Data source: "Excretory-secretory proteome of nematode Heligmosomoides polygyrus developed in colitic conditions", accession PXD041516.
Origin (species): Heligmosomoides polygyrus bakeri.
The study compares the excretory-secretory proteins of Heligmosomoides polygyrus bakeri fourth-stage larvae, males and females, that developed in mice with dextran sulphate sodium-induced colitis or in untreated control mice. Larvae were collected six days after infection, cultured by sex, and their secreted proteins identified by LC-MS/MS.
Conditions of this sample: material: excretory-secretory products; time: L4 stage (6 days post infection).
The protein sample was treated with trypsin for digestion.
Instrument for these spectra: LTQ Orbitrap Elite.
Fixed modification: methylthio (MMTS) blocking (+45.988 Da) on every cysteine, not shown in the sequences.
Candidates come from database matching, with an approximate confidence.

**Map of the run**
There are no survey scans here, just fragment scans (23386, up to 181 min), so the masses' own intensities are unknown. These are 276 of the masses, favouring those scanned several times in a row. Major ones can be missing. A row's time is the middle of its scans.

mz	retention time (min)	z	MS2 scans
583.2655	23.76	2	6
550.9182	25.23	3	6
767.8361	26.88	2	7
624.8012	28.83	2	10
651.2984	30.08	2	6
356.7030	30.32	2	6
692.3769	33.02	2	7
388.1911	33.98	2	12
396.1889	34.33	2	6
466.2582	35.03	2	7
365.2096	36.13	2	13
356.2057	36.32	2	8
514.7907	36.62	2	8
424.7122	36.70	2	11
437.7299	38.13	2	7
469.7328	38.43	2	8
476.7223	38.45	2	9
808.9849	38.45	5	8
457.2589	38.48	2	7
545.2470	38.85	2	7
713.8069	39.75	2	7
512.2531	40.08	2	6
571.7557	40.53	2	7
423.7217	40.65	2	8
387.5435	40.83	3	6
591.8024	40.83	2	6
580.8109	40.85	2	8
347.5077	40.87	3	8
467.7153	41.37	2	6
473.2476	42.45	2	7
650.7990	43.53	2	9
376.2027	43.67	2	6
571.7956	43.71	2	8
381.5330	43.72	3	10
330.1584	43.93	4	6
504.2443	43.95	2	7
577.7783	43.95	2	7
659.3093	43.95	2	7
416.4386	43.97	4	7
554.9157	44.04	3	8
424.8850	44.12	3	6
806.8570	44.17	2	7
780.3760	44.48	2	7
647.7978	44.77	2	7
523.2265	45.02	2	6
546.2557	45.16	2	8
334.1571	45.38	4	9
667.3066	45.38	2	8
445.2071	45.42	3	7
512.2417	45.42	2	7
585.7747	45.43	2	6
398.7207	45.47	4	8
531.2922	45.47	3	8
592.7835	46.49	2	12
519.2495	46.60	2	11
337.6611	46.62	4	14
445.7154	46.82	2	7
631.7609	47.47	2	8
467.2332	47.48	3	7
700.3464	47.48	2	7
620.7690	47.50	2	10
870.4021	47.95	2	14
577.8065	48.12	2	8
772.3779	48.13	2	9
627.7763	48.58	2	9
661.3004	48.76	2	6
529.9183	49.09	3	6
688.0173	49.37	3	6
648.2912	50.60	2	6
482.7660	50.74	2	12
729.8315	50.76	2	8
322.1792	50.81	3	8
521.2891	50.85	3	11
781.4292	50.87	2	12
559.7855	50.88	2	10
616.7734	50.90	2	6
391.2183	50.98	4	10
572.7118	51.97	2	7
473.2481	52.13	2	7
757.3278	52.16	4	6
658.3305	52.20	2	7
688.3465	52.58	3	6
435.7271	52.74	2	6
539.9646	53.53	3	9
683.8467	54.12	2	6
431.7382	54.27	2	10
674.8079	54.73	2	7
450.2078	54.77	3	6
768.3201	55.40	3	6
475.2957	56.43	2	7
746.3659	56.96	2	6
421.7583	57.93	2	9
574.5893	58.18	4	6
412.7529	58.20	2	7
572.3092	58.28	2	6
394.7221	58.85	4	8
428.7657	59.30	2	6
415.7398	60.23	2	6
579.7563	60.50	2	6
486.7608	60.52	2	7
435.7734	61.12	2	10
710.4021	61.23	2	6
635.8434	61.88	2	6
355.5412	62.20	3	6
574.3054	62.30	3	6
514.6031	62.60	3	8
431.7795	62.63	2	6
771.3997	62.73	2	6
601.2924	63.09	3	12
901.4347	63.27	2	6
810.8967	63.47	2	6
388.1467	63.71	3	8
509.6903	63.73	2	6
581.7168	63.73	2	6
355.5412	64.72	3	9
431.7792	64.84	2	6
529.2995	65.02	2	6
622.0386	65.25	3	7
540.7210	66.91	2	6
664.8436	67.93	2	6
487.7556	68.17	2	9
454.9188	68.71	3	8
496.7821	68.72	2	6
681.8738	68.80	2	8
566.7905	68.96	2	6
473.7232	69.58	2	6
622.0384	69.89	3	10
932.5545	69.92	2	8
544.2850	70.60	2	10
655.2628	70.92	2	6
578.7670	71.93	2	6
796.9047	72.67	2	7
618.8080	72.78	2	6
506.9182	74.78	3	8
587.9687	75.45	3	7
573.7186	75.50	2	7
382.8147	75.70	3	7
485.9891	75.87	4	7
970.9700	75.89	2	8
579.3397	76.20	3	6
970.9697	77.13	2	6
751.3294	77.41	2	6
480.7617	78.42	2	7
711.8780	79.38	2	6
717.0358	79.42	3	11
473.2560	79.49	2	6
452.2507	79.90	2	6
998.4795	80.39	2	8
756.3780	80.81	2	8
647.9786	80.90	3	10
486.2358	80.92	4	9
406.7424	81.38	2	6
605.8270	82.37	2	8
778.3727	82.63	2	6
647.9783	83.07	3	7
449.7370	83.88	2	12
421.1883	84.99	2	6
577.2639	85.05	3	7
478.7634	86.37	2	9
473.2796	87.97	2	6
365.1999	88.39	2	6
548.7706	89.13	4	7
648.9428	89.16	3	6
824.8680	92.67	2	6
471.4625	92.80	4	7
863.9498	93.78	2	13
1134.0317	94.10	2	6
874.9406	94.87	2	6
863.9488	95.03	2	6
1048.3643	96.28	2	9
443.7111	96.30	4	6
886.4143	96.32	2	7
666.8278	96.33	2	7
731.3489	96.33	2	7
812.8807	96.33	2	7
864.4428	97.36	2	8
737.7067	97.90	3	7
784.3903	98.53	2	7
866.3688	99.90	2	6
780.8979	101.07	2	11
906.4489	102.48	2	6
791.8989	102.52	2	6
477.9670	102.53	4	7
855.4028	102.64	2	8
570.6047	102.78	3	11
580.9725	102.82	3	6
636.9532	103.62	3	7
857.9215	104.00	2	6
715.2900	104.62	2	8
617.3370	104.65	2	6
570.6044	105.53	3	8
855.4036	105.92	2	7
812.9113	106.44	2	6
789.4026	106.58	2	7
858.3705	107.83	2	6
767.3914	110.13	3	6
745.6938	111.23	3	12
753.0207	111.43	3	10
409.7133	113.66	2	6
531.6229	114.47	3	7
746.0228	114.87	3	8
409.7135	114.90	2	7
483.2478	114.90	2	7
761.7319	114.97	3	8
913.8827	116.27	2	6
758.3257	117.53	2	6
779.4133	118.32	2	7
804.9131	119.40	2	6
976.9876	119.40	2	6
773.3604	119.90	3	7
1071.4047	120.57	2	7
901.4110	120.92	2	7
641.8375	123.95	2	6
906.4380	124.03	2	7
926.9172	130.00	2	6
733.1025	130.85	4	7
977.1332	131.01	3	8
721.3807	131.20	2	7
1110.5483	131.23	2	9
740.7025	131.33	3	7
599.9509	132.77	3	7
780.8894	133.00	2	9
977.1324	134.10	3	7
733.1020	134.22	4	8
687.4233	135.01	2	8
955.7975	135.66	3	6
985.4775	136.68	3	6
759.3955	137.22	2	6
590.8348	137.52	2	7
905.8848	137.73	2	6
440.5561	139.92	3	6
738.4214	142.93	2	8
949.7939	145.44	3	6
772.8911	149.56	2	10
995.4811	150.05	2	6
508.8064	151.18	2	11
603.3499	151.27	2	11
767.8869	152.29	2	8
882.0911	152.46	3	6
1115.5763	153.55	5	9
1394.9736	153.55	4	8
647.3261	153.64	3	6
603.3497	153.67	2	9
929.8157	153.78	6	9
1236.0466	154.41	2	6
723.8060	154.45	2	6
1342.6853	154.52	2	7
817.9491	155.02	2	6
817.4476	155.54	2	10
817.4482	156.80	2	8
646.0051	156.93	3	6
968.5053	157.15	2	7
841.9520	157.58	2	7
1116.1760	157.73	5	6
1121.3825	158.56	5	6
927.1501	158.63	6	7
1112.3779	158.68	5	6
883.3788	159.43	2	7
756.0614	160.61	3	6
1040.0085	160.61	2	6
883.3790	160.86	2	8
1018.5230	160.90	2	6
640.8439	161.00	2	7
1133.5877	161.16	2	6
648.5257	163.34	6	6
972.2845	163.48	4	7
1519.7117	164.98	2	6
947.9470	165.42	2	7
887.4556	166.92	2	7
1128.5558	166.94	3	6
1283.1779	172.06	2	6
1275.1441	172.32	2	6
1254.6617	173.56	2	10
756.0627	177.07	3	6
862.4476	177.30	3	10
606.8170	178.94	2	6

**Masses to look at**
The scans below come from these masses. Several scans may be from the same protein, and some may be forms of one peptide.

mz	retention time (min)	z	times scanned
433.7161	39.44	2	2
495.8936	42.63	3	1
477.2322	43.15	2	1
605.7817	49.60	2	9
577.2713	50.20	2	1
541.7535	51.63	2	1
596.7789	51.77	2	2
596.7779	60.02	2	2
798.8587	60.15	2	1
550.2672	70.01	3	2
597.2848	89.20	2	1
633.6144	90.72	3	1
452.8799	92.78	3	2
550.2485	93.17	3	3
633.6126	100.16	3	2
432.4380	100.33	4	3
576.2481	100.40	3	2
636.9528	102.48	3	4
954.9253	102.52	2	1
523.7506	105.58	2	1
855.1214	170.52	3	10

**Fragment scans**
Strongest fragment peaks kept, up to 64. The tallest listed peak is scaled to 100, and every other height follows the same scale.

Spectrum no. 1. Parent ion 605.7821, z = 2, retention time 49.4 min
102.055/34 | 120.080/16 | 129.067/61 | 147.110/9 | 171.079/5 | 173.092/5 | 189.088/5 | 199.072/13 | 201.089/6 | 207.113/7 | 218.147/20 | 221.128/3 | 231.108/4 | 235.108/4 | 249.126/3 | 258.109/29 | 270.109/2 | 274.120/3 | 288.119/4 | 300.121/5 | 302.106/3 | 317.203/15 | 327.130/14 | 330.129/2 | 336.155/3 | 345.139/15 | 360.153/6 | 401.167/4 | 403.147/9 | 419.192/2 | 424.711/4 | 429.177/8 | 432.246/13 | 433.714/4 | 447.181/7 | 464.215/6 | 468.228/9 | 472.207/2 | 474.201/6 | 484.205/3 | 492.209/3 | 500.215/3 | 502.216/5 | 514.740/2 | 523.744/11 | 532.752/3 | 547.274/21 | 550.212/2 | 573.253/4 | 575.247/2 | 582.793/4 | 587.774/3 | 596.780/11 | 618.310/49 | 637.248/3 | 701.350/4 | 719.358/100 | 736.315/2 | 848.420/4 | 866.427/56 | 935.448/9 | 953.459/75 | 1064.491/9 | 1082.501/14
Peptide: GAESFTADDVAK (secure, 99%)
Protein: GLOBIN domain-containing protein (HPBE_LOCUS8958, A0A183FNA3)
Marked peaks: immonium E (102.055), immonium F (120.080), b2 (129.067), int(TA) (173.092), int(AE) (201.089), int(SF-28) (207.113), int(FT-28) (221.128), int(SF) (235.108), int(FT) (249.126), b3 (258.109), int(AES-18) (270.109), int(AES) (288.119), b4-18 (327.130), int(DDV) (330.129), int(SFT) (336.155), b4 (345.139), int(ADDV) (401.167), int(TADD) (403.147), y8-18^2 (424.711), y4 (432.246), y8^2 (433.714), a5 (464.215), y9-18^2 (468.228), b5-18 (474.201), b5 (492.209), y10-18^2 (532.752), y5 (547.274), b6-18 (575.247), p-18^2 (596.780), y6 (618.310), y7-18 (701.350), y7 (719.358), y8-18 (848.420), y8 (866.427), y9-18 (935.448), y9 (953.459), y10-18 (1064.491), y10 (1082.501)

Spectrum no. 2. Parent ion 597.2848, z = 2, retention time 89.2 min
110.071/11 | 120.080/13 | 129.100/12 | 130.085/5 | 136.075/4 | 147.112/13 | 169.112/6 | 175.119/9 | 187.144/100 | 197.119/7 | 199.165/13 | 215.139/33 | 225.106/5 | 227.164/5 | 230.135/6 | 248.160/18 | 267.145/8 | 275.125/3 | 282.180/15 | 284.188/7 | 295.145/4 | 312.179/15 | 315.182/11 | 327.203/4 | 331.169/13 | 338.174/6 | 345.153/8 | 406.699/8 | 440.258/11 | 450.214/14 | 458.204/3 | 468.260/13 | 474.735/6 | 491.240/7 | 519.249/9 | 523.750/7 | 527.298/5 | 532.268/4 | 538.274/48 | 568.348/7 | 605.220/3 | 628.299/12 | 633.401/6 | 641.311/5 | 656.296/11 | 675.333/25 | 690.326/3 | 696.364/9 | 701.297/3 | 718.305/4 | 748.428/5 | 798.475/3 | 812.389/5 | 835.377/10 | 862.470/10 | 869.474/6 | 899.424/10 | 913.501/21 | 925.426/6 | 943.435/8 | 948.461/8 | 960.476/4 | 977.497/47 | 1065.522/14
Peptide: FFSHHPEHR (secure, 99%)
Protein: GLOBIN domain-containing protein (HPBE_LOCUS8958, A0A183FNA3)
Marked peaks: immonium H (110.071), immonium F (120.080), y1 (175.119), b2 (295.145), y2 (312.179), y6^2 (406.699), y7^2 (450.214), y8^2 (523.750), y4 (538.274), a5 (628.299), b5 (656.296), y5 (675.333), y6 (812.389), y7 (899.424)

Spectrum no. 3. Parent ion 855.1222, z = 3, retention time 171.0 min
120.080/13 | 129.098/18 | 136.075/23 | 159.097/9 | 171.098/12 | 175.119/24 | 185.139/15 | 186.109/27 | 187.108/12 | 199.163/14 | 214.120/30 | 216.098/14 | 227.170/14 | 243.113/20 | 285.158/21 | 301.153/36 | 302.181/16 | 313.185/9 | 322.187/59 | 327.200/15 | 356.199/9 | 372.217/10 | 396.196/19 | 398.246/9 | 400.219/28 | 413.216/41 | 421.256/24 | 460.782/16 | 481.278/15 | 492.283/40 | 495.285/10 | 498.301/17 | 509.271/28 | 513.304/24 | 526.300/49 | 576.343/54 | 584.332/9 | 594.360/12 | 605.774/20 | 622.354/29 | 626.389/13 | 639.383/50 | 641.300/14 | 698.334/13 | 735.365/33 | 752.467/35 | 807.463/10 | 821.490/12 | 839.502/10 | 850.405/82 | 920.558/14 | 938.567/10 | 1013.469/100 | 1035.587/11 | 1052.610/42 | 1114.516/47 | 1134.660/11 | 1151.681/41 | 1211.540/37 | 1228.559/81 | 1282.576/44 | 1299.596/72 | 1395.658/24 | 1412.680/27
Peptide: LGNQLLLSVNVLANTYDNEAVFR (secure, 99%)
Protein: GLOBIN domain-containing protein (HPBE_LOCUS8958, A0A183FNA3)
Marked peaks: immonium F (120.080), immonium Y (136.075), y1 (175.119), int(SV) (187.108), int(VN) (214.120), int(NT) (216.098), b3 (285.158), int(SVN) (301.153), int(VNV) (313.185), y2 (322.187), int(NVL) (327.200), int(SVNV) (400.219), b4 (413.216), y3 (421.256), a5 (498.301), b5-17 (509.271), b5 (526.300), y10-18^2 (605.774), b6-17 (622.354), b6 (639.383), y11-18^2 (641.300), y12-17^2 (698.334), b7 (752.467), b8-18 (821.490), b8 (839.502), y7 (850.405), b9-18 (920.558), b9 (938.567), y8 (1013.469), b10-17 (1035.587), b10 (1052.610), y9 (1114.516), b11-17 (1134.660), b11 (1151.681), y10-17 (1211.540), y10 (1228.559), y11-17 (1282.576), y11 (1299.596), y12-17 (1395.658), y12 (1412.680)

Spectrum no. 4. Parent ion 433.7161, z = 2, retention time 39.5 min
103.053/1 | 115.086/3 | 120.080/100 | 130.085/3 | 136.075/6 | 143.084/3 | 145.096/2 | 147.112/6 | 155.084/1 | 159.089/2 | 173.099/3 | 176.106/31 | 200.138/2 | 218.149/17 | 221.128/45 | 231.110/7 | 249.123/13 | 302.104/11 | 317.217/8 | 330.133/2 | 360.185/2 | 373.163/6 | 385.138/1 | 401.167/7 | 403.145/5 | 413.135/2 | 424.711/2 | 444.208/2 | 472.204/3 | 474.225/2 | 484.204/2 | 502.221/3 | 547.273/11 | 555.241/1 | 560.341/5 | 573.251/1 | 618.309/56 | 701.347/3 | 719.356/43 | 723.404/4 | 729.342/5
Against scan 1, this peptide measures about 344.13 Da lighter. The peaks in common include that scan's y5, y6 and y7.
Peptide: FTADDVAK (secure, 99%)
Protein: GLOBIN domain-containing protein (HPBE_LOCUS8958, A0A183FNA3)
Marked peaks: immonium F (120.080), y1-17 (130.085), y1 (147.112), y2-18 (200.138), y2 (218.149), a2 (221.128), b2-18 (231.110), b2 (249.123), y3 (317.217), y7^2 (360.185), int(ADDV) (401.167), int(TADD) (403.145), p-18^2 (424.711), y5 (547.273), y6 (618.309), y7-18 (701.347), y7 (719.356)

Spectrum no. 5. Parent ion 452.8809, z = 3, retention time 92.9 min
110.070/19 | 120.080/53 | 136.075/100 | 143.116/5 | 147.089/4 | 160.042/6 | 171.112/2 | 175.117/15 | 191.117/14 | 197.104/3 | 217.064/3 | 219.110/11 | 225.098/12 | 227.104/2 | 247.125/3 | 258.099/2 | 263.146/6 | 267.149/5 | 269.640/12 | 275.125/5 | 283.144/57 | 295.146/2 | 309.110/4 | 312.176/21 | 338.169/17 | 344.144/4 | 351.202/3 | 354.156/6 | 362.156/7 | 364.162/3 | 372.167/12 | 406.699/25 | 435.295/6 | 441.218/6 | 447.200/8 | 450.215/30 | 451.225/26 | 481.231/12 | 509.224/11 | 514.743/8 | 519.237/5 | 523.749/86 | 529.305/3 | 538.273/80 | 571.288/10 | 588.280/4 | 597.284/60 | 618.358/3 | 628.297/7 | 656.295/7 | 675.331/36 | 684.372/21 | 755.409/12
Against scan 2, this peptide measures about 163.07 Da heavier. The peaks in common include scan 2's y1, y2, y4, y5, y6^2, y7^2 and y8^2.
Peptide: YFFSHHPEHR (secure, 99%)
Protein: GLOBIN domain-containing protein (HPBE_LOCUS8958, A0A183FNA3)
Marked peaks: immonium H (110.070), immonium F (120.080), immonium Y (136.075), y1 (175.117), int(SH-28) (197.104), int(SH) (225.098), int(PE) (227.104), int(FF-28) (267.149), y4^2 (269.640), int(HH) (275.125), a2 (283.144), int(FF) (295.146), y2 (312.176), y5^2 (338.169), int(SHH-18) (344.144), int(FSH-18) (354.156), int(SHH) (362.156), int(HPE) (364.162), int(FSH) (372.167), y6^2 (406.699), y3 (441.218), p-17^3 (447.200), y7^2 (450.215), int(FSHH) (509.224), y8-18^2 (514.743), int(FFSH) (519.237), y8^2 (523.749), y4 (538.273), y9-18^2 (588.280), y9^2 (597.284), y5 (675.331)

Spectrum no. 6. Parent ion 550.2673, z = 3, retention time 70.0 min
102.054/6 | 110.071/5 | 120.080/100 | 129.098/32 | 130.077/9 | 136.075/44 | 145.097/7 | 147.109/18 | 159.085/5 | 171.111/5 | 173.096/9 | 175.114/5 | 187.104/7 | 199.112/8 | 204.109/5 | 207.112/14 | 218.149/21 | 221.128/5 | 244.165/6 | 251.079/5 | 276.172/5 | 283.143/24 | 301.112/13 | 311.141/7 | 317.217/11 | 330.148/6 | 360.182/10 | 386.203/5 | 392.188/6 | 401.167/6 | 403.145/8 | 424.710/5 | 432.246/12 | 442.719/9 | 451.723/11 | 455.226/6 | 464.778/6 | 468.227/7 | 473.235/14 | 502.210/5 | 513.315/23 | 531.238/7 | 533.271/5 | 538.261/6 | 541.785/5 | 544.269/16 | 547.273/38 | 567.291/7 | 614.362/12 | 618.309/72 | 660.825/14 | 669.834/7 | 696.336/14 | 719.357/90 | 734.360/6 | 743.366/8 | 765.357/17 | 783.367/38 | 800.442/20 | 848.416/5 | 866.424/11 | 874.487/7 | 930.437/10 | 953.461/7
Relative to scan 1, the neutral mass is about 438.23 Da heavier. The peaks in common include that scan's y4, y5, y6, y7, y8 and y9. Shifted by that mass: that scan's b2 to 567.291 (b5 here), b3 to 696.336 (b6 here), b4 to 783.367 (b7 here), b5 to 930.437 (b8 here).
Peptide: YFKGAESFTADDVAK (secure, 99%)
Protein: GLOBIN domain-containing protein (HPBE_LOCUS8958, A0A183FNA3)
Marked peaks: immonium E (102.054), immonium F (120.080), immonium Y (136.075), y2 (218.149), int(FK) (276.172), a2 (283.143), b2 (311.141), y3 (317.217), y7^2 (360.182), int(KGAE) (386.203), b7^2 (392.188), int(ADDV) (401.167), int(TADD) (403.145), y8-18^2 (424.710), y4 (432.246), y9-18^2 (468.227), p-18^3 (544.269), y5 (547.273), b5 (567.291), y6 (618.309), y13-18^2 (660.825), y13^2 (669.834), b6 (696.336), y7 (719.357), y14-18^2 (734.360), y14^2 (743.366), b7-18 (765.357), b7 (783.367), y8-18 (848.416), y8 (866.424), b8 (930.437), y9 (953.461)

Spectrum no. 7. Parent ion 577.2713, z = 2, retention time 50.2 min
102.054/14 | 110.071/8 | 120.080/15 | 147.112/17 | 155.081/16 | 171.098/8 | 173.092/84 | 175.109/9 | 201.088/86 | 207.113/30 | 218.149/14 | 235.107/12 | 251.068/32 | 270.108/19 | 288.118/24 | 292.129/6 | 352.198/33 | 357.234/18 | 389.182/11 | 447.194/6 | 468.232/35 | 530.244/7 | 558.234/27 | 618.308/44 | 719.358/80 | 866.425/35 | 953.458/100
Relative to scan 1, the neutral mass is about 57.02 Da lighter. Shared peaks include scan 1's y6, y7, y8 and y9. Moved by the same mass: that scan's b3 to 201.088 (b2 here), b4 to 288.118 (b3 here).
Peptide: AESFTADDVAK (secure, 99%)
Protein: GLOBIN domain-containing protein (HPBE_LOCUS8958, A0A183FNA3)
Marked peaks: immonium E (102.054), immonium F (120.080), y1 (147.112), a2 (173.092), b2 (201.088), int(SF-28) (207.113), y2 (218.149), int(SF) (235.107), b3-18 (270.108), b3 (288.118), y5-17 (530.244), y6 (618.308), y7 (719.358), y8 (866.425), y9 (953.458)

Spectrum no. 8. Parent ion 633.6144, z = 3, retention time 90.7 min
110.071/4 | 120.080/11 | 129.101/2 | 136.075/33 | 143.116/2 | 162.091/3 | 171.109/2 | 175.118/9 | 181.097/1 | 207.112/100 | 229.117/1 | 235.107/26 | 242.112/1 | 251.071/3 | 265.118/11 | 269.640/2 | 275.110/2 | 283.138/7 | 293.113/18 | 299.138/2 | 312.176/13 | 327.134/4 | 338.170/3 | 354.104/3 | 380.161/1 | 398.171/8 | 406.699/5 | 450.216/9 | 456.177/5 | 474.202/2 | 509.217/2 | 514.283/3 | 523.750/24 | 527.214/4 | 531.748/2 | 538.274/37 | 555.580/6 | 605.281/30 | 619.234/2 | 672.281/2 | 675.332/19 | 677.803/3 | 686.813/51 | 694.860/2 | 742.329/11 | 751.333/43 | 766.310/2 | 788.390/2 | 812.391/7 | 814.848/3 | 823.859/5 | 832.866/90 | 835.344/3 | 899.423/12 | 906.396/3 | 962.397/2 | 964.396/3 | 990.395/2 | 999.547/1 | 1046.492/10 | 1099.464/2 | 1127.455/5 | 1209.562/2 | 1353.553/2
Peptide: no confident match

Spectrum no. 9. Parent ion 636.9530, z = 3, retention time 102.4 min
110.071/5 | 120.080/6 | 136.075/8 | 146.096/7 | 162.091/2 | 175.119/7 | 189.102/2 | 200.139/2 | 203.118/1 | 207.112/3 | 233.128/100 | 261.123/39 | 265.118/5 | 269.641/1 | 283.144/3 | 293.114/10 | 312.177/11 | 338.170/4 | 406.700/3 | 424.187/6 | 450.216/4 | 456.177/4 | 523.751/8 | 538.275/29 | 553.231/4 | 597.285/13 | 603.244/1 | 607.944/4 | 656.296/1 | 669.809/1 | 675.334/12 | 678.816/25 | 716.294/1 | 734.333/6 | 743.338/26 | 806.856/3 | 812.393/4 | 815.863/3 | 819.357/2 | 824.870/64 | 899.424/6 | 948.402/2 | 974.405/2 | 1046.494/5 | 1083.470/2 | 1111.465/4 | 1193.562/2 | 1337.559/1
Relative to scan 5, this peptide measures about 552.22 Da heavier. The peaks in common include that scan's y4, y4^2, y5, y5^2, y6^2, y7^2, y8^2 and y9^2.
Peptide: [+26.0157]-SFYEYFFSHHPEHR (favoured, 75%)
Protein: GLOBIN domain-containing protein (HPBE_LOCUS8958, A0A183FNA3), if the peptide is right
Marked peaks: immonium H (110.071), immonium F (120.080), immonium Y (136.075), y1 (175.119), a2 (233.128), b2 (261.123), int(YE-28) (265.118), y4^2 (269.641), int(YE) (293.114), y2 (312.177), y5^2 (338.170), y6^2 (406.700), b3 (424.187), y7^2 (450.216), int(YEY) (456.177), y8^2 (523.751), y4 (538.275), b4 (553.231), y9^2 (597.285), int(FYEY) (603.244), y10-18^2 (669.809), y5 (675.334), y10^2 (678.816), b5 (716.294), y11-18^2 (734.333), y11^2 (743.338), y6 (812.393), y12-18^2 (815.863), y12^2 (824.870), y7 (899.424), y8 (1046.494), y9 (1193.562)

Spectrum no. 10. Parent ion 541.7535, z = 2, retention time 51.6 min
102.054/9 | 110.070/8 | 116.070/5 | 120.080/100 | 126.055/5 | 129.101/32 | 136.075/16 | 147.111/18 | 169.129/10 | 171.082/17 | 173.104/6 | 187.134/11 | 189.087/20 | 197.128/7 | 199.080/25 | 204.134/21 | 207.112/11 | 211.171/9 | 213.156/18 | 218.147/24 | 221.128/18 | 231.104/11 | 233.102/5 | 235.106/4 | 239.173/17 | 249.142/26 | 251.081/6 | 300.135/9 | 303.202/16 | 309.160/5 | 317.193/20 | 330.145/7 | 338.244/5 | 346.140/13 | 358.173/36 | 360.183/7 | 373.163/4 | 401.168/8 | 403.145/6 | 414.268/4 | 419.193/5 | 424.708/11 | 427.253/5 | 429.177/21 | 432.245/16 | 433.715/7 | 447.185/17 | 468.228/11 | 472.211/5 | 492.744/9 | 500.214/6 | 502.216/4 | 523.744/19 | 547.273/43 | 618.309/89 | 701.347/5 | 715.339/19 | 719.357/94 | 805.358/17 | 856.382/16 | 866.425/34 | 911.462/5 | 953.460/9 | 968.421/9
Compared with scan 7, the neutral mass is about 71.04 Da lighter. Shared peaks include that scan's y1, y2, y6, y7, y8 and y9.
Peptide: ESFTADDVAK (secure, 99%)
Protein: GLOBIN domain-containing protein (HPBE_LOCUS8958, A0A183FNA3)
Marked peaks: a1 (102.054), immonium F (120.080), y1-18 (129.101), y1 (147.111), a2 (189.087), int(SF-28) (207.112), y2 (218.147), int(SF) (235.106), b3-18 (346.140), y7^2 (360.183), int(ADDV) (401.168), int(TADD) (403.145), y8-18^2 (424.708), y4 (432.245), y8^2 (433.715), b4-18 (447.185), y9-18^2 (468.228), y5 (547.273), y6 (618.309), y7-18 (701.347), y7 (719.357), y8 (866.425), y9 (953.460)

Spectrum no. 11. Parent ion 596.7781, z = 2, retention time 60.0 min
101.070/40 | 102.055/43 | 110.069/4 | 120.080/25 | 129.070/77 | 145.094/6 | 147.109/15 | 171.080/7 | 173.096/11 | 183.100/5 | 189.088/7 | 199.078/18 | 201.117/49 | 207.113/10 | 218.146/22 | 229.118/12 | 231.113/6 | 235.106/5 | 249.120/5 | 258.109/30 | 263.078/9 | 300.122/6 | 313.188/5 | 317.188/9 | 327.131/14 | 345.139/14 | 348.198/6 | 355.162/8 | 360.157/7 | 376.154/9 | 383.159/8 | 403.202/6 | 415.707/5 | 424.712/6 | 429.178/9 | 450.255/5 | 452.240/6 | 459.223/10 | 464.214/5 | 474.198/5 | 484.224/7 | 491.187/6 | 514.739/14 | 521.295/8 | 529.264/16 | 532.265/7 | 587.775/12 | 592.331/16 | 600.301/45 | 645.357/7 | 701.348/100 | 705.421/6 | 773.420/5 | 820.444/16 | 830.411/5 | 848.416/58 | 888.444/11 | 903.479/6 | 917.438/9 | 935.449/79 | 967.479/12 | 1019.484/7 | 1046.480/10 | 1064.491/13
Peptide: GAESFTAD[-18.0106]DVAK (uncertain, 45%) / GAESFTADD[-18.0106]VAK (uncertain, 45%)
Localization is not certain.
Protein: GLOBIN domain-containing protein (HPBE_LOCUS8958, A0A183FNA3)
Marked peaks, taking the likeliest candidate: a2 (101.070), immonium E (102.055), immonium F (120.080), b3 (258.109), b4-18 (327.131), b4 (345.139), int(AD[-18.0106]DV) (383.159), y8-18^2 (415.707), y8^2 (424.712), y9-18^2 (459.223), b5-18 (474.198), y5 (529.264), p-18^2 (587.775), y6 (600.301), y7 (701.348), y8-18 (830.411), y8 (848.416), y9-18 (917.438), y9 (935.449), y10-18 (1046.480), y10 (1064.491)

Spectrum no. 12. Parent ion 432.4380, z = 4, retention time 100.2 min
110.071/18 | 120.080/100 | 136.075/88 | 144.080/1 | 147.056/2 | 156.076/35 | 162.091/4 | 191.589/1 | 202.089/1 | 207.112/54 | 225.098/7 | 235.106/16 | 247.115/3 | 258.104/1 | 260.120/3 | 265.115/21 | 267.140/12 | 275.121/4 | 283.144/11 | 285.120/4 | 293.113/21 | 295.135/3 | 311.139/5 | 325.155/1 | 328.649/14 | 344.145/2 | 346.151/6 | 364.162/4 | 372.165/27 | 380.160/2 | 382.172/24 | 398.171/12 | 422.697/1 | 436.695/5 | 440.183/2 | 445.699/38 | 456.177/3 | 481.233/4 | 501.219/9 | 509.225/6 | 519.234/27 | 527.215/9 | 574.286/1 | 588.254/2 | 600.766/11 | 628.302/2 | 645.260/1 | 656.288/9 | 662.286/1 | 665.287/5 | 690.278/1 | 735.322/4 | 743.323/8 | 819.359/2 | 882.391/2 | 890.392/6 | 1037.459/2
Peptide: SFYEYFFSHHPEH (secure, 99%)
Protein: GLOBIN domain-containing protein (HPBE_LOCUS8958, A0A183FNA3)
Marked peaks: immonium H (110.071), immonium F (120.080), immonium Y (136.075), y1 (156.076), y3^2 (191.589), a2 (207.112), int(SH) (225.098), b2 (235.106), y4^2 (260.120), int(FY-28) (283.144), y2 (285.120), int(YE) (293.113), int(FY) (311.139), y5^2 (328.649), y3-18 (364.162), y6^2 (372.165), b3-18 (380.160), y3 (382.172), b3 (398.171), y7-18^2 (436.695), int(FYE) (440.183), y7^2 (445.699), int(YEY) (456.177), y4-18 (501.219), int(FSHH) (509.225), y4 (519.234), b4 (527.215), y9^2 (600.766), y5 (656.288), a5 (662.286), y10^2 (665.287), b5 (690.278), y6 (743.323), y7 (890.392), y8 (1037.459)

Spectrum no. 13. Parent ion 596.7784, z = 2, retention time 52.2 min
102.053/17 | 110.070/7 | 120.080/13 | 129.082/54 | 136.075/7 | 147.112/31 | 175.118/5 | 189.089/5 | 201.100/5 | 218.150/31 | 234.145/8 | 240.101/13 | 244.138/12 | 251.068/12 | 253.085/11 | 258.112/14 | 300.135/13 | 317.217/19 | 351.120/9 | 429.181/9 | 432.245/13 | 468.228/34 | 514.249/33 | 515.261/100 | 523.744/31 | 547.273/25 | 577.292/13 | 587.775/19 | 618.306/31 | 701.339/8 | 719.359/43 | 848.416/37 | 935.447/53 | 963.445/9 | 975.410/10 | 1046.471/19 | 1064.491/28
Relative to scan 1, the neutral mass is about 18.01 Da lighter. The peaks in common include that scan's b3, y4, y5 and y6. Shifted by that mass: scan 1's y7 to 701.339, y8 to 848.416, y9 to 935.447, y10 to 1064.491.
Peptide: GAESFT[-18.0106]ADDVAK (uncertain, 60%) / GAES[-18.0106]FTADDVAK (outside chance, 5%)
Localization is not certain.
Protein: GLOBIN domain-containing protein (HPBE_LOCUS8958, A0A183FNA3), if the peptide is right
Marked peaks, taking the likeliest candidate: immonium F (120.080), y1 (147.112), y2 (218.150), b3-18 (240.101), b3 (258.112), y3 (317.217), y4 (432.245), y9^2 (468.228), y10-18^2 (523.744), y5 (547.273), p-18^2 (587.775), y6 (618.306), y7 (701.339), y8 (848.416), y9 (935.447), b10 (975.410), y10-18 (1046.471), y10 (1064.491)

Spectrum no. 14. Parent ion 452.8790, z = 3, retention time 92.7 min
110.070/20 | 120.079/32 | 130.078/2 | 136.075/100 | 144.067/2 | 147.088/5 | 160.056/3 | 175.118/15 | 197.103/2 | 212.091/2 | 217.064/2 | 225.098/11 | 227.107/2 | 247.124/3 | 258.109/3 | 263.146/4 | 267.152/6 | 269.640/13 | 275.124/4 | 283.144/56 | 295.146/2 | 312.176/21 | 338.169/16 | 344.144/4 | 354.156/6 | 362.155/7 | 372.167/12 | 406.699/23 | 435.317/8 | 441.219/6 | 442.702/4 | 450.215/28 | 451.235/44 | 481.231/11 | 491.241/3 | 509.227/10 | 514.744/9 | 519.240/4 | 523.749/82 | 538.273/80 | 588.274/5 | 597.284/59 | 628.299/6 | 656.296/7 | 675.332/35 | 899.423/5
Same precursor as scan 5 and at about the same time. The peaks in common include that scan's y4, y4^2, y5, y5^2, y6^2, y7^2, y8^2 and y9^2.
Peptide: YFFSHHPEHR (secure, 99%)
Protein: GLOBIN domain-containing protein (HPBE_LOCUS8958, A0A183FNA3)
Marked peaks: immonium H (110.070), immonium F (120.079), immonium Y (136.075), y1 (175.118), int(SH-28) (197.103), int(SH) (225.098), y4^2 (269.640), int(HH) (275.124), a2 (283.144), int(FF) (295.146), y2 (312.176), y5^2 (338.169), int(SHH-18) (344.144), int(FSH-18) (354.156), int(SHH) (362.155), int(FSH) (372.167), y6^2 (406.699), y3 (441.219), y7^2 (450.215), int(FSHH) (509.227), y8-18^2 (514.744), y8^2 (523.749), y4 (538.273), y9-18^2 (588.274), y9^2 (597.284), y5 (675.332), y7 (899.423)

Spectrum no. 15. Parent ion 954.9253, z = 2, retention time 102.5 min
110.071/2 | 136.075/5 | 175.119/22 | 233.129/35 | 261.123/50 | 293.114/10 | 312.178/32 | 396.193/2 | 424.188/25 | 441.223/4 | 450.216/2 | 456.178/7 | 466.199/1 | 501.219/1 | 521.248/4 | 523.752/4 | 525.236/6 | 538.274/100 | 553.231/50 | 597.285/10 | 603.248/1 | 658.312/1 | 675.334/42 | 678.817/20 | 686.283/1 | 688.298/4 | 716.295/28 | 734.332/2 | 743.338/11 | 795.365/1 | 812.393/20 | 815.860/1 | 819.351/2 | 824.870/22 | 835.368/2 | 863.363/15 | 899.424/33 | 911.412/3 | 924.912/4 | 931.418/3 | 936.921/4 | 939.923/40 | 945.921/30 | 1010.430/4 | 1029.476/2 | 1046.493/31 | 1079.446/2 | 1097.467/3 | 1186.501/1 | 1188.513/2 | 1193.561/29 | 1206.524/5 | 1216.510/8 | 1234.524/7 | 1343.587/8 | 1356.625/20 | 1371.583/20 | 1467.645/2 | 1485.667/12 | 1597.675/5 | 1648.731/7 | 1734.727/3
Relative to scan 5, the neutral mass is about 552.22 Da heavier. Recurring here: that scan's y1, y2, y3, y4, y5, y7^2, y8^2 and y9^2.
Peptide: [+26.0157]-SFYEYFFSHHPEHR (probable, 90%)
Protein: GLOBIN domain-containing protein (HPBE_LOCUS8958, A0A183FNA3)
Marked peaks: immonium H (110.071), immonium Y (136.075), y1 (175.119), a2 (233.129), b2 (261.123), int(YE) (293.114), y2 (312.178), a3 (396.193), b3 (424.188), y3 (441.223), y7^2 (450.216), int(YEY) (456.178), int(HHPE) (501.219), y4-17 (521.248), y8^2 (523.752), a4 (525.236), y4 (538.274), b4 (553.231), y9^2 (597.285), int(FYEY) (603.248), y5-17 (658.312), y5 (675.334), y10^2 (678.817), a5 (688.298), b5 (716.295), y11-18^2 (734.332), y11^2 (743.338), y6-17 (795.365), y6 (812.393), y12-18^2 (815.860), y12^2 (824.870), a6 (835.368), b6 (863.363), y7 (899.424), p-18^2 (945.921), b7 (1010.430), y8-17 (1029.476), y8 (1046.493), b8-18 (1079.446), b8 (1097.467), y9 (1193.561), a9 (1206.524), b9-18 (1216.510), b9 (1234.524), a10 (1343.587), y10 (1356.625), b10 (1371.583), y11-18 (1467.645), y11 (1485.667), b12 (1597.675), y12 (1648.731), b13 (1734.727)

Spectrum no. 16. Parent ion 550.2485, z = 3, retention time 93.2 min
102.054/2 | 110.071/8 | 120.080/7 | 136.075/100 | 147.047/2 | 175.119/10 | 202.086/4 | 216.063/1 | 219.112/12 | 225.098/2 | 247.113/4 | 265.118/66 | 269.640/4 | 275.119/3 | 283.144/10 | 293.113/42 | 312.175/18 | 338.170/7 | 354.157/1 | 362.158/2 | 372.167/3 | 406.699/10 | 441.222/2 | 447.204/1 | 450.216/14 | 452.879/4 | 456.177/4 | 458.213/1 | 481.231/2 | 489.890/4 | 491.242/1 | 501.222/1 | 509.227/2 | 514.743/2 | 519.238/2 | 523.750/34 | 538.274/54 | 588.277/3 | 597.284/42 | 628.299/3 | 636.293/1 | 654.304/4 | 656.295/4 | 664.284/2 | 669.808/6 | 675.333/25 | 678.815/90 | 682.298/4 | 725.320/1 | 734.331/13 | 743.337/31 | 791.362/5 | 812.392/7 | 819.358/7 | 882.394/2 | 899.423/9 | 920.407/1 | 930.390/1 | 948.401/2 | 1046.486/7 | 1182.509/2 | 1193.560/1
Relative to scan 5, this peptide measures about 292.10 Da heavier. The peaks in common include that scan's y4, y4^2, y5, y5^2, y6^2, y7^2, y8^2 and y9^2.
Peptide: YEYFFSHHPEHR (secure, 99%)
Protein: GLOBIN domain-containing protein (HPBE_LOCUS8958, A0A183FNA3)
Marked peaks: immonium E (102.054), immonium H (110.071), immonium F (120.080), immonium Y (136.075), y1 (175.119), int(SH) (225.098), a2 (265.118), y4^2 (269.640), b2 (293.113), y2 (312.175), y5^2 (338.170), int(FSH-18) (354.157), int(SHH) (362.158), int(FSH) (372.167), y6^2 (406.699), y3 (441.222), y7^2 (450.216), y10^3 (452.879), b3 (456.177), int(HHPE) (501.222), int(FSHH) (509.227), y8-18^2 (514.743), int(FFSH) (519.238), y8^2 (523.750), y4 (538.274), y9-18^2 (588.277), y9^2 (597.284), y10-18^2 (669.808), y5 (675.333), y10^2 (678.815), y11-18^2 (734.331), y11^2 (743.337), y6 (812.392), y7-17 (882.394), y7 (899.423), y8 (1046.486), y9 (1193.560)

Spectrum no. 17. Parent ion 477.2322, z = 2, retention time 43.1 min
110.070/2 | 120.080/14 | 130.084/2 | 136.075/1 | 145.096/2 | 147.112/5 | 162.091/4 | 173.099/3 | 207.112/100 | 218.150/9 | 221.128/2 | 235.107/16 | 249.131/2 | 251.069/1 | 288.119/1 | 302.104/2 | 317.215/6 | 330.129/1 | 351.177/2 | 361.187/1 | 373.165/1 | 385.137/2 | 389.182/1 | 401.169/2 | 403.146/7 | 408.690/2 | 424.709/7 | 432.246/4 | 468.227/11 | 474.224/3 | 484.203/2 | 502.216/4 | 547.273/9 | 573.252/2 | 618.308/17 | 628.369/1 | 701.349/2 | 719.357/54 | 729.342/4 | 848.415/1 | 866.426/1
Against scan 4, this peptide measures about 87.03 Da heavier. Shared peaks include scan 4's y1, y2, y3, y5, y6 and y7.
Peptide: SFTADDVAK (secure, 99%)
Protein: GLOBIN domain-containing protein (HPBE_LOCUS8958, A0A183FNA3)
Marked peaks: immonium F (120.080), y1-17 (130.084), y1 (147.112), a2 (207.112), y2 (218.150), b2 (235.107), int(TAD) (288.119), y3 (317.215), int(DDV) (330.129), y7-18^2 (351.177), b4-18 (389.182), int(ADDV) (401.169), int(TADD) (403.146), y8-18^2 (424.709), y4 (432.246), p-18^2 (468.227), y5 (547.273), y6 (618.308), y7-18 (701.349), y7 (719.357), y8-18 (848.415), y8 (866.426)

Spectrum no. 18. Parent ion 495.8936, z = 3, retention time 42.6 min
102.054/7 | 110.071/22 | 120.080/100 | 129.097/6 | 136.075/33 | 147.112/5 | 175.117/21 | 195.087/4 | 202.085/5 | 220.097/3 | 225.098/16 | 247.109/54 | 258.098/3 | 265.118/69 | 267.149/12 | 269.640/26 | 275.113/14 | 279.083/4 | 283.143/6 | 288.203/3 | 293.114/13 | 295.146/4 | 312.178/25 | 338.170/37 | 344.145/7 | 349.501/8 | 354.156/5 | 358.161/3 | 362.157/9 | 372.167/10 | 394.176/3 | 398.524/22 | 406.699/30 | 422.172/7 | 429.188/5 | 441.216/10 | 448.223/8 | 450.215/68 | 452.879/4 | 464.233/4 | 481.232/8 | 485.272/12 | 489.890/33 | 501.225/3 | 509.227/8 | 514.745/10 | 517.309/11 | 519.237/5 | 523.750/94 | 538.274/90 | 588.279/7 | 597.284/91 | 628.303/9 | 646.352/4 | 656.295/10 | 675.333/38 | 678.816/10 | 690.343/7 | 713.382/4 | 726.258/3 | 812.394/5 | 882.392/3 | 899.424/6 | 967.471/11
Relative to scan 5, this peptide measures about 129.04 Da heavier. The peaks in common include that scan's y4, y4^2, y5, y5^2, y6^2, y7^2, y8^2 and y9^2.
Peptide: EYFFSHHPEHR (secure, 99%)
Protein: GLOBIN domain-containing protein (HPBE_LOCUS8958, A0A183FNA3)
Marked peaks: a1 (102.054), immonium H (110.071), immonium F (120.080), immonium Y (136.075), y1 (175.117), int(SH) (225.098), a2 (265.118), int(FF-28) (267.149), y4^2 (269.640), b2 (293.114), int(FF) (295.146), y2 (312.178), y5^2 (338.170), int(SHH-18) (344.145), y8^3 (349.501), int(FSH-18) (354.156), int(SHH) (362.157), int(FSH) (372.167), y9^3 (398.524), y6^2 (406.699), b3-18 (422.172), y3 (441.216), y7^2 (450.215), y10^3 (452.879), p-18^3 (489.890), int(HHPE) (501.225), int(FSHH) (509.227), y8-18^2 (514.745), int(FFSH) (519.237), y8^2 (523.750), y4 (538.274), y9-18^2 (588.279), y9^2 (597.284), y5 (675.333), y10^2 (678.816), y6 (812.394), y7-17 (882.392), y7 (899.424)

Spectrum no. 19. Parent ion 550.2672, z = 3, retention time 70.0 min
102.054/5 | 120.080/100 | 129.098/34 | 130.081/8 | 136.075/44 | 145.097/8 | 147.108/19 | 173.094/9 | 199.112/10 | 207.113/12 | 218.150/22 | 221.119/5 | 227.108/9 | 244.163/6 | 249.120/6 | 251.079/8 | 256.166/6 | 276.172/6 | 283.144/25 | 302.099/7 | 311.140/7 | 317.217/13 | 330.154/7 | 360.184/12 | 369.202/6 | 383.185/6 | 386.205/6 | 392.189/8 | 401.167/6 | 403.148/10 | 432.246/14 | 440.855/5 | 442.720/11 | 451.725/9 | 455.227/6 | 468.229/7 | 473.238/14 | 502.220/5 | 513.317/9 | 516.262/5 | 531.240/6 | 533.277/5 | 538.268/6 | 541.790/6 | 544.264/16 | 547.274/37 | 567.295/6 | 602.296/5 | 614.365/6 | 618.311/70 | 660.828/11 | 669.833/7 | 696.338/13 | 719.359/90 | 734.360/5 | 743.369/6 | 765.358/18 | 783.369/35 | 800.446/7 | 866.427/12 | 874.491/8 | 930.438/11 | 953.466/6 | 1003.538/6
Same precursor as scan 6 and at about the same time. The peaks in common include scan 6's y5, y6, y7, y7^2, y8, y9, y13^2 and y14^2.
Peptide: YFKGAESFTADDVAK (secure, 99%)
Protein: GLOBIN domain-containing protein (HPBE_LOCUS8958, A0A183FNA3)
Marked peaks: immonium E (102.054), immonium F (120.080), immonium Y (136.075), int(TA-28) (145.097), int(TA) (173.094), y2 (218.150), int(FK) (276.172), a2 (283.144), int(ADD) (302.099), b2 (311.140), y3 (317.217), y7^2 (360.184), b7-18^2 (383.185), int(KGAE) (386.205), b7^2 (392.189), int(ADDV) (401.167), int(TADD) (403.148), y4 (432.246), y9-18^2 (468.229), p-18^3 (544.264), y5 (547.274), b5 (567.295), y6 (618.311), y13-18^2 (660.828), y13^2 (669.833), b6 (696.338), y7 (719.359), y14-18^2 (734.360), y14^2 (743.369), b7-18 (765.358), b7 (783.369), y8 (866.427), b8 (930.438), y9 (953.466)

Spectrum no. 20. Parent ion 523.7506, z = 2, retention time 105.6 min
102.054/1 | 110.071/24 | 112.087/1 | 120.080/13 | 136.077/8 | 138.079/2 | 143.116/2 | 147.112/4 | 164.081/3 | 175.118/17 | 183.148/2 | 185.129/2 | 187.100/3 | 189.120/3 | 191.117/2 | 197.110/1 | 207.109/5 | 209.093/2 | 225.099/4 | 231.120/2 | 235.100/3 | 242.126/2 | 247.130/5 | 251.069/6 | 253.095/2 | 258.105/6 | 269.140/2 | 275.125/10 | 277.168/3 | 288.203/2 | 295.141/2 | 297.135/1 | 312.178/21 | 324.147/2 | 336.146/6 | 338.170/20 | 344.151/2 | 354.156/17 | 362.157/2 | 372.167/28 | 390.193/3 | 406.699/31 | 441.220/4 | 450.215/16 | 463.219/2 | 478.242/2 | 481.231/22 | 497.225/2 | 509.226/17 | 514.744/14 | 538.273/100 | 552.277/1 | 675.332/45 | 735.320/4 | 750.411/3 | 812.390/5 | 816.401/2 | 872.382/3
Against scan 2, the neutral mass is about 147.07 Da lighter. The peaks in common include that scan's y1, y2, y4, y5, y6, y6^2 and y7^2. Moved by the same mass: that scan's b5 to 509.226 (b4 here).
Peptide: FSHHPEHR (secure, 99%)
Protein: GLOBIN domain-containing protein (HPBE_LOCUS8958, A0A183FNA3)
Marked peaks: immonium E (102.054), immonium H (110.071), immonium R-17 (112.087), immonium F (120.080), y1 (175.118), int(SH) (225.099), int(HH-28) (247.130), int(HH) (275.125), y2 (312.178), y5^2 (338.170), b3-18 (354.156), int(SHH) (362.157), b3 (372.167), y6^2 (406.699), y3 (441.220), y7^2 (450.215), a4 (481.231), b4 (509.226), p-18^2 (514.744), y4 (538.273), y5 (675.332), b6 (735.320), y6 (812.390), b7 (872.382)

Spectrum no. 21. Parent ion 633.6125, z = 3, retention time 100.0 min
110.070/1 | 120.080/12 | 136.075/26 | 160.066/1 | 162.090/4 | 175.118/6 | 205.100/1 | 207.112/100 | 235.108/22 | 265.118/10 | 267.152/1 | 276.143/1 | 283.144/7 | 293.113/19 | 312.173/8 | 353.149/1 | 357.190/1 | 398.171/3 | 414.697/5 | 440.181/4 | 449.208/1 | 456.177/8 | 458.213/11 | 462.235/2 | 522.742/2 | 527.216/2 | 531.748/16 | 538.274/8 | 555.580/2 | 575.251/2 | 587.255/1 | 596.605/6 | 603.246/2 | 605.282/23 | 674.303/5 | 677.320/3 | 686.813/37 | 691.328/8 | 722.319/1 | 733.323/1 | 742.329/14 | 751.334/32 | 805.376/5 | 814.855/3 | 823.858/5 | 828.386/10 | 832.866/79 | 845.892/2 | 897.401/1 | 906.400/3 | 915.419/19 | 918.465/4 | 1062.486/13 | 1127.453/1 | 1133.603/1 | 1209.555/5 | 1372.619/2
Compared with scan 12, the neutral mass is about 172.09 Da heavier. Shared peaks include that scan's b2, b3 and b4. Moved by the same mass, divided by the ion's charge: scan 12's y4 to 691.328 (y5 here), y5 to 828.386 (y6 here), y5^2 to 414.697 (y6^2 here), y6 to 915.419 (y7 here), y6^2 to 458.213 (y7^2 here).
Peptide: SFYEYFFSHH[+15.9949]PEHR (probable, 85%)
Protein: GLOBIN domain-containing protein (HPBE_LOCUS8958, A0A183FNA3)
Marked peaks: immonium H (110.070), immonium F (120.080), immonium Y (136.075), y1 (175.118), a2 (207.112), b2 (235.108), int(YE-28) (265.118), int(YE) (293.113), b3 (398.171), y6^2 (414.697), int(FYE) (440.181), y7-18^2 (449.208), int(YEY) (456.177), y7^2 (458.213), y8-18^2 (522.742), b4 (527.216), y8^2 (531.748), y4 (538.274), y12^3 (555.580), int(FYEY) (603.246), y9^2 (605.282), y5-17 (674.303), y10^2 (686.813), y5 (691.328), y11-18^2 (742.329), y11^2 (751.334), y12-18^2 (823.858), y6 (828.386), y12^2 (832.866), y7-18 (897.401), y13^2 (906.400), y7 (915.419), y8 (1062.486), y9 (1209.555), y10 (1372.619)

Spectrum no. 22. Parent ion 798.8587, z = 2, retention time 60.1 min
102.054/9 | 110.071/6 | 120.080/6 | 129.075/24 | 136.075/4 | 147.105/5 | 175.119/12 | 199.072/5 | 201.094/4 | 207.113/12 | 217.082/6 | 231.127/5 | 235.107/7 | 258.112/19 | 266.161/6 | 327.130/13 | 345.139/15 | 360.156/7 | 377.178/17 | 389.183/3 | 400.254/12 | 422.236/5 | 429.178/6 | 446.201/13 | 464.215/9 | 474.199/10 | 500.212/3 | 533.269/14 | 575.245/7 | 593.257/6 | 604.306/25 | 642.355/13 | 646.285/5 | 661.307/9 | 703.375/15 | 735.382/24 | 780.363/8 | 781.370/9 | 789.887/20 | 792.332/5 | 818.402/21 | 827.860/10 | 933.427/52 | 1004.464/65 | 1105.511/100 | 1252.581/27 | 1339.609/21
Relative to scan 1, this peptide measures about 386.15 Da heavier. Shared peaks include scan 1's b4. Moved by the same mass: that scan's y4 to 818.402 (y7 here), y5 to 933.427 (y8 here), y6 to 1004.464 (y9 here), y7 to 1105.511 (y10 here), y8 to 1252.581 (y11 here).
Peptide: GAESFTADDVAK[+27.9949]SDR (probable, 90%)
Protein: GLOBIN domain-containing protein (HPBE_LOCUS8958, A0A183FNA3)
Marked peaks: immonium E (102.054), immonium F (120.080), y1 (175.119), int(ES-18) (199.072), int(SF-28) (207.113), int(ES) (217.082), int(SF) (235.107), b4-18 (327.130), b4 (345.139), y3-17 (360.156), y3 (377.178), b5-18 (474.199), y4 (533.269), b6-18 (575.245), b6 (593.257), y5 (604.306), b7-18 (646.285), y12-18^2 (661.307), y6 (703.375), y7 (818.402), y8 (933.427), y9 (1004.464), y10 (1105.511), y11 (1252.581), y12 (1339.609)

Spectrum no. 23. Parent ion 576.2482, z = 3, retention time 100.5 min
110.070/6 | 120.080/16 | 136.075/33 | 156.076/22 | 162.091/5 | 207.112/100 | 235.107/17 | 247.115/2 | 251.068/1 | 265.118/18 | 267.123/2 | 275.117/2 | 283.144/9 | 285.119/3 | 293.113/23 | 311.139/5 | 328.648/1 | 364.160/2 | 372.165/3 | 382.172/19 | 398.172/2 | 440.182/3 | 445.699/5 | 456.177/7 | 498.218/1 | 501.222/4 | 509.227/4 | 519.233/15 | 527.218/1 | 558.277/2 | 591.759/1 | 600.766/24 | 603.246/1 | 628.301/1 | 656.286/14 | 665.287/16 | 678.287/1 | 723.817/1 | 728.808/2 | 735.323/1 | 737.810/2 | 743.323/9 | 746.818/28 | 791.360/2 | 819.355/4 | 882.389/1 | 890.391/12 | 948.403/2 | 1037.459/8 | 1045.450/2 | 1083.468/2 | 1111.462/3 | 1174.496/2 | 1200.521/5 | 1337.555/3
Same neutral mass as scan 12, at another charge and at about the same time. Recurring here: scan 12's y5^2, y6, y6^2, y7, y7^2, y8, y9^2 and y10^2.
Peptide: SFYEYFFSHHPEH (secure, 99%)
Protein: GLOBIN domain-containing protein (HPBE_LOCUS8958, A0A183FNA3)
Marked peaks: immonium H (110.070), immonium F (120.080), immonium Y (136.075), y1 (156.076), a2 (207.112), b2 (235.107), int(YE-28) (265.118), int(FY-28) (283.144), y2 (285.119), int(YE) (293.113), int(FY) (311.139), y5^2 (328.648), y3-18 (364.160), y6^2 (372.165), y3 (382.172), b3 (398.172), int(FYE) (440.182), y7^2 (445.699), int(YEY) (456.177), y11^3 (498.218), y4-18 (501.222), int(FSHH) (509.227), y4 (519.233), b4 (527.218), y9-18^2 (591.759), y9^2 (600.766), int(FYEY) (603.246), y5 (656.286), y10^2 (665.287), y11-18^2 (737.810), y6 (743.323), y11^2 (746.818), y7 (890.391), y8 (1037.459), y9 (1200.521)

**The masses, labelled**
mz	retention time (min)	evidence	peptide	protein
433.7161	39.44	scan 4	FTADDVAK	GLOBIN domain-containing protein (A0A183FNA3)
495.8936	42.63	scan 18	EYFFSHHPEHR	GLOBIN domain-containing protein (A0A183FNA3)
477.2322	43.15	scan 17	SFTADDVAK	GLOBIN domain-containing protein (A0A183FNA3)
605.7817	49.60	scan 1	GAESFTADDVAK	GLOBIN domain-containing protein (A0A183FNA3)
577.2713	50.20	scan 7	AESFTADDVAK	GLOBIN domain-containing protein (A0A183FNA3)
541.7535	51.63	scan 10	ESFTADDVAK	GLOBIN domain-containing protein (A0A183FNA3)
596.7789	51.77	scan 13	GAESFT[-18.0106]ADDVAK (uncertain)	GLOBIN domain-containing protein (A0A183FNA3), if the peptide is right
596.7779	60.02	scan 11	GAESFTAD[-18.0106]DVAK (site uncertain)	GLOBIN domain-containing protein (A0A183FNA3)
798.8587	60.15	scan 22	GAESFTADDVAK[+27.9949]SDR	GLOBIN domain-containing protein (A0A183FNA3)
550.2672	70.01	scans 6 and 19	YFKGAESFTADDVAK	GLOBIN domain-containing protein (A0A183FNA3)
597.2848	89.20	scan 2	FFSHHPEHR	GLOBIN domain-containing protein (A0A183FNA3)
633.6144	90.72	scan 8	not assigned	-
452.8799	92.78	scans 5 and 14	YFFSHHPEHR	GLOBIN domain-containing protein (A0A183FNA3)
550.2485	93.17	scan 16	YEYFFSHHPEHR	GLOBIN domain-containing protein (A0A183FNA3)
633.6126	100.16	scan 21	SFYEYFFSHH[+15.9949]PEHR	GLOBIN domain-containing protein (A0A183FNA3)
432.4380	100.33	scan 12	SFYEYFFSHHPEH	GLOBIN domain-containing protein (A0A183FNA3)
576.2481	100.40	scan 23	SFYEYFFSHHPEH	GLOBIN domain-containing protein (A0A183FNA3)
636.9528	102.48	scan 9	[+26.0157]-SFYEYFFSHHPEHR (uncertain)	GLOBIN domain-containing protein (A0A183FNA3), if the peptide is right
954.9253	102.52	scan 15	[+26.0157]-SFYEYFFSHHPEHR	GLOBIN domain-containing protein (A0A183FNA3)
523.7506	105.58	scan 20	FSHHPEHR	GLOBIN domain-containing protein (A0A183FNA3)
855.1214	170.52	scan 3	LGNQLLLSVNVLANTYDNEAVFR	GLOBIN domain-containing protein (A0A183FNA3)

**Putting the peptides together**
- Scans 1, 2, 3, 4, 5, 6, 7, 10, 11, 12, 14, 15, 16, 17, 18, 19, 20, 21, 22 and 23: 15 peptides of GLOBIN domain-containing protein (HPBE_LOCUS8958, A0A183FNA3). These scans cover residues 49-62, 64-81 and 85-107 of its 176 residues. Scans 9 and 13 may belong here too.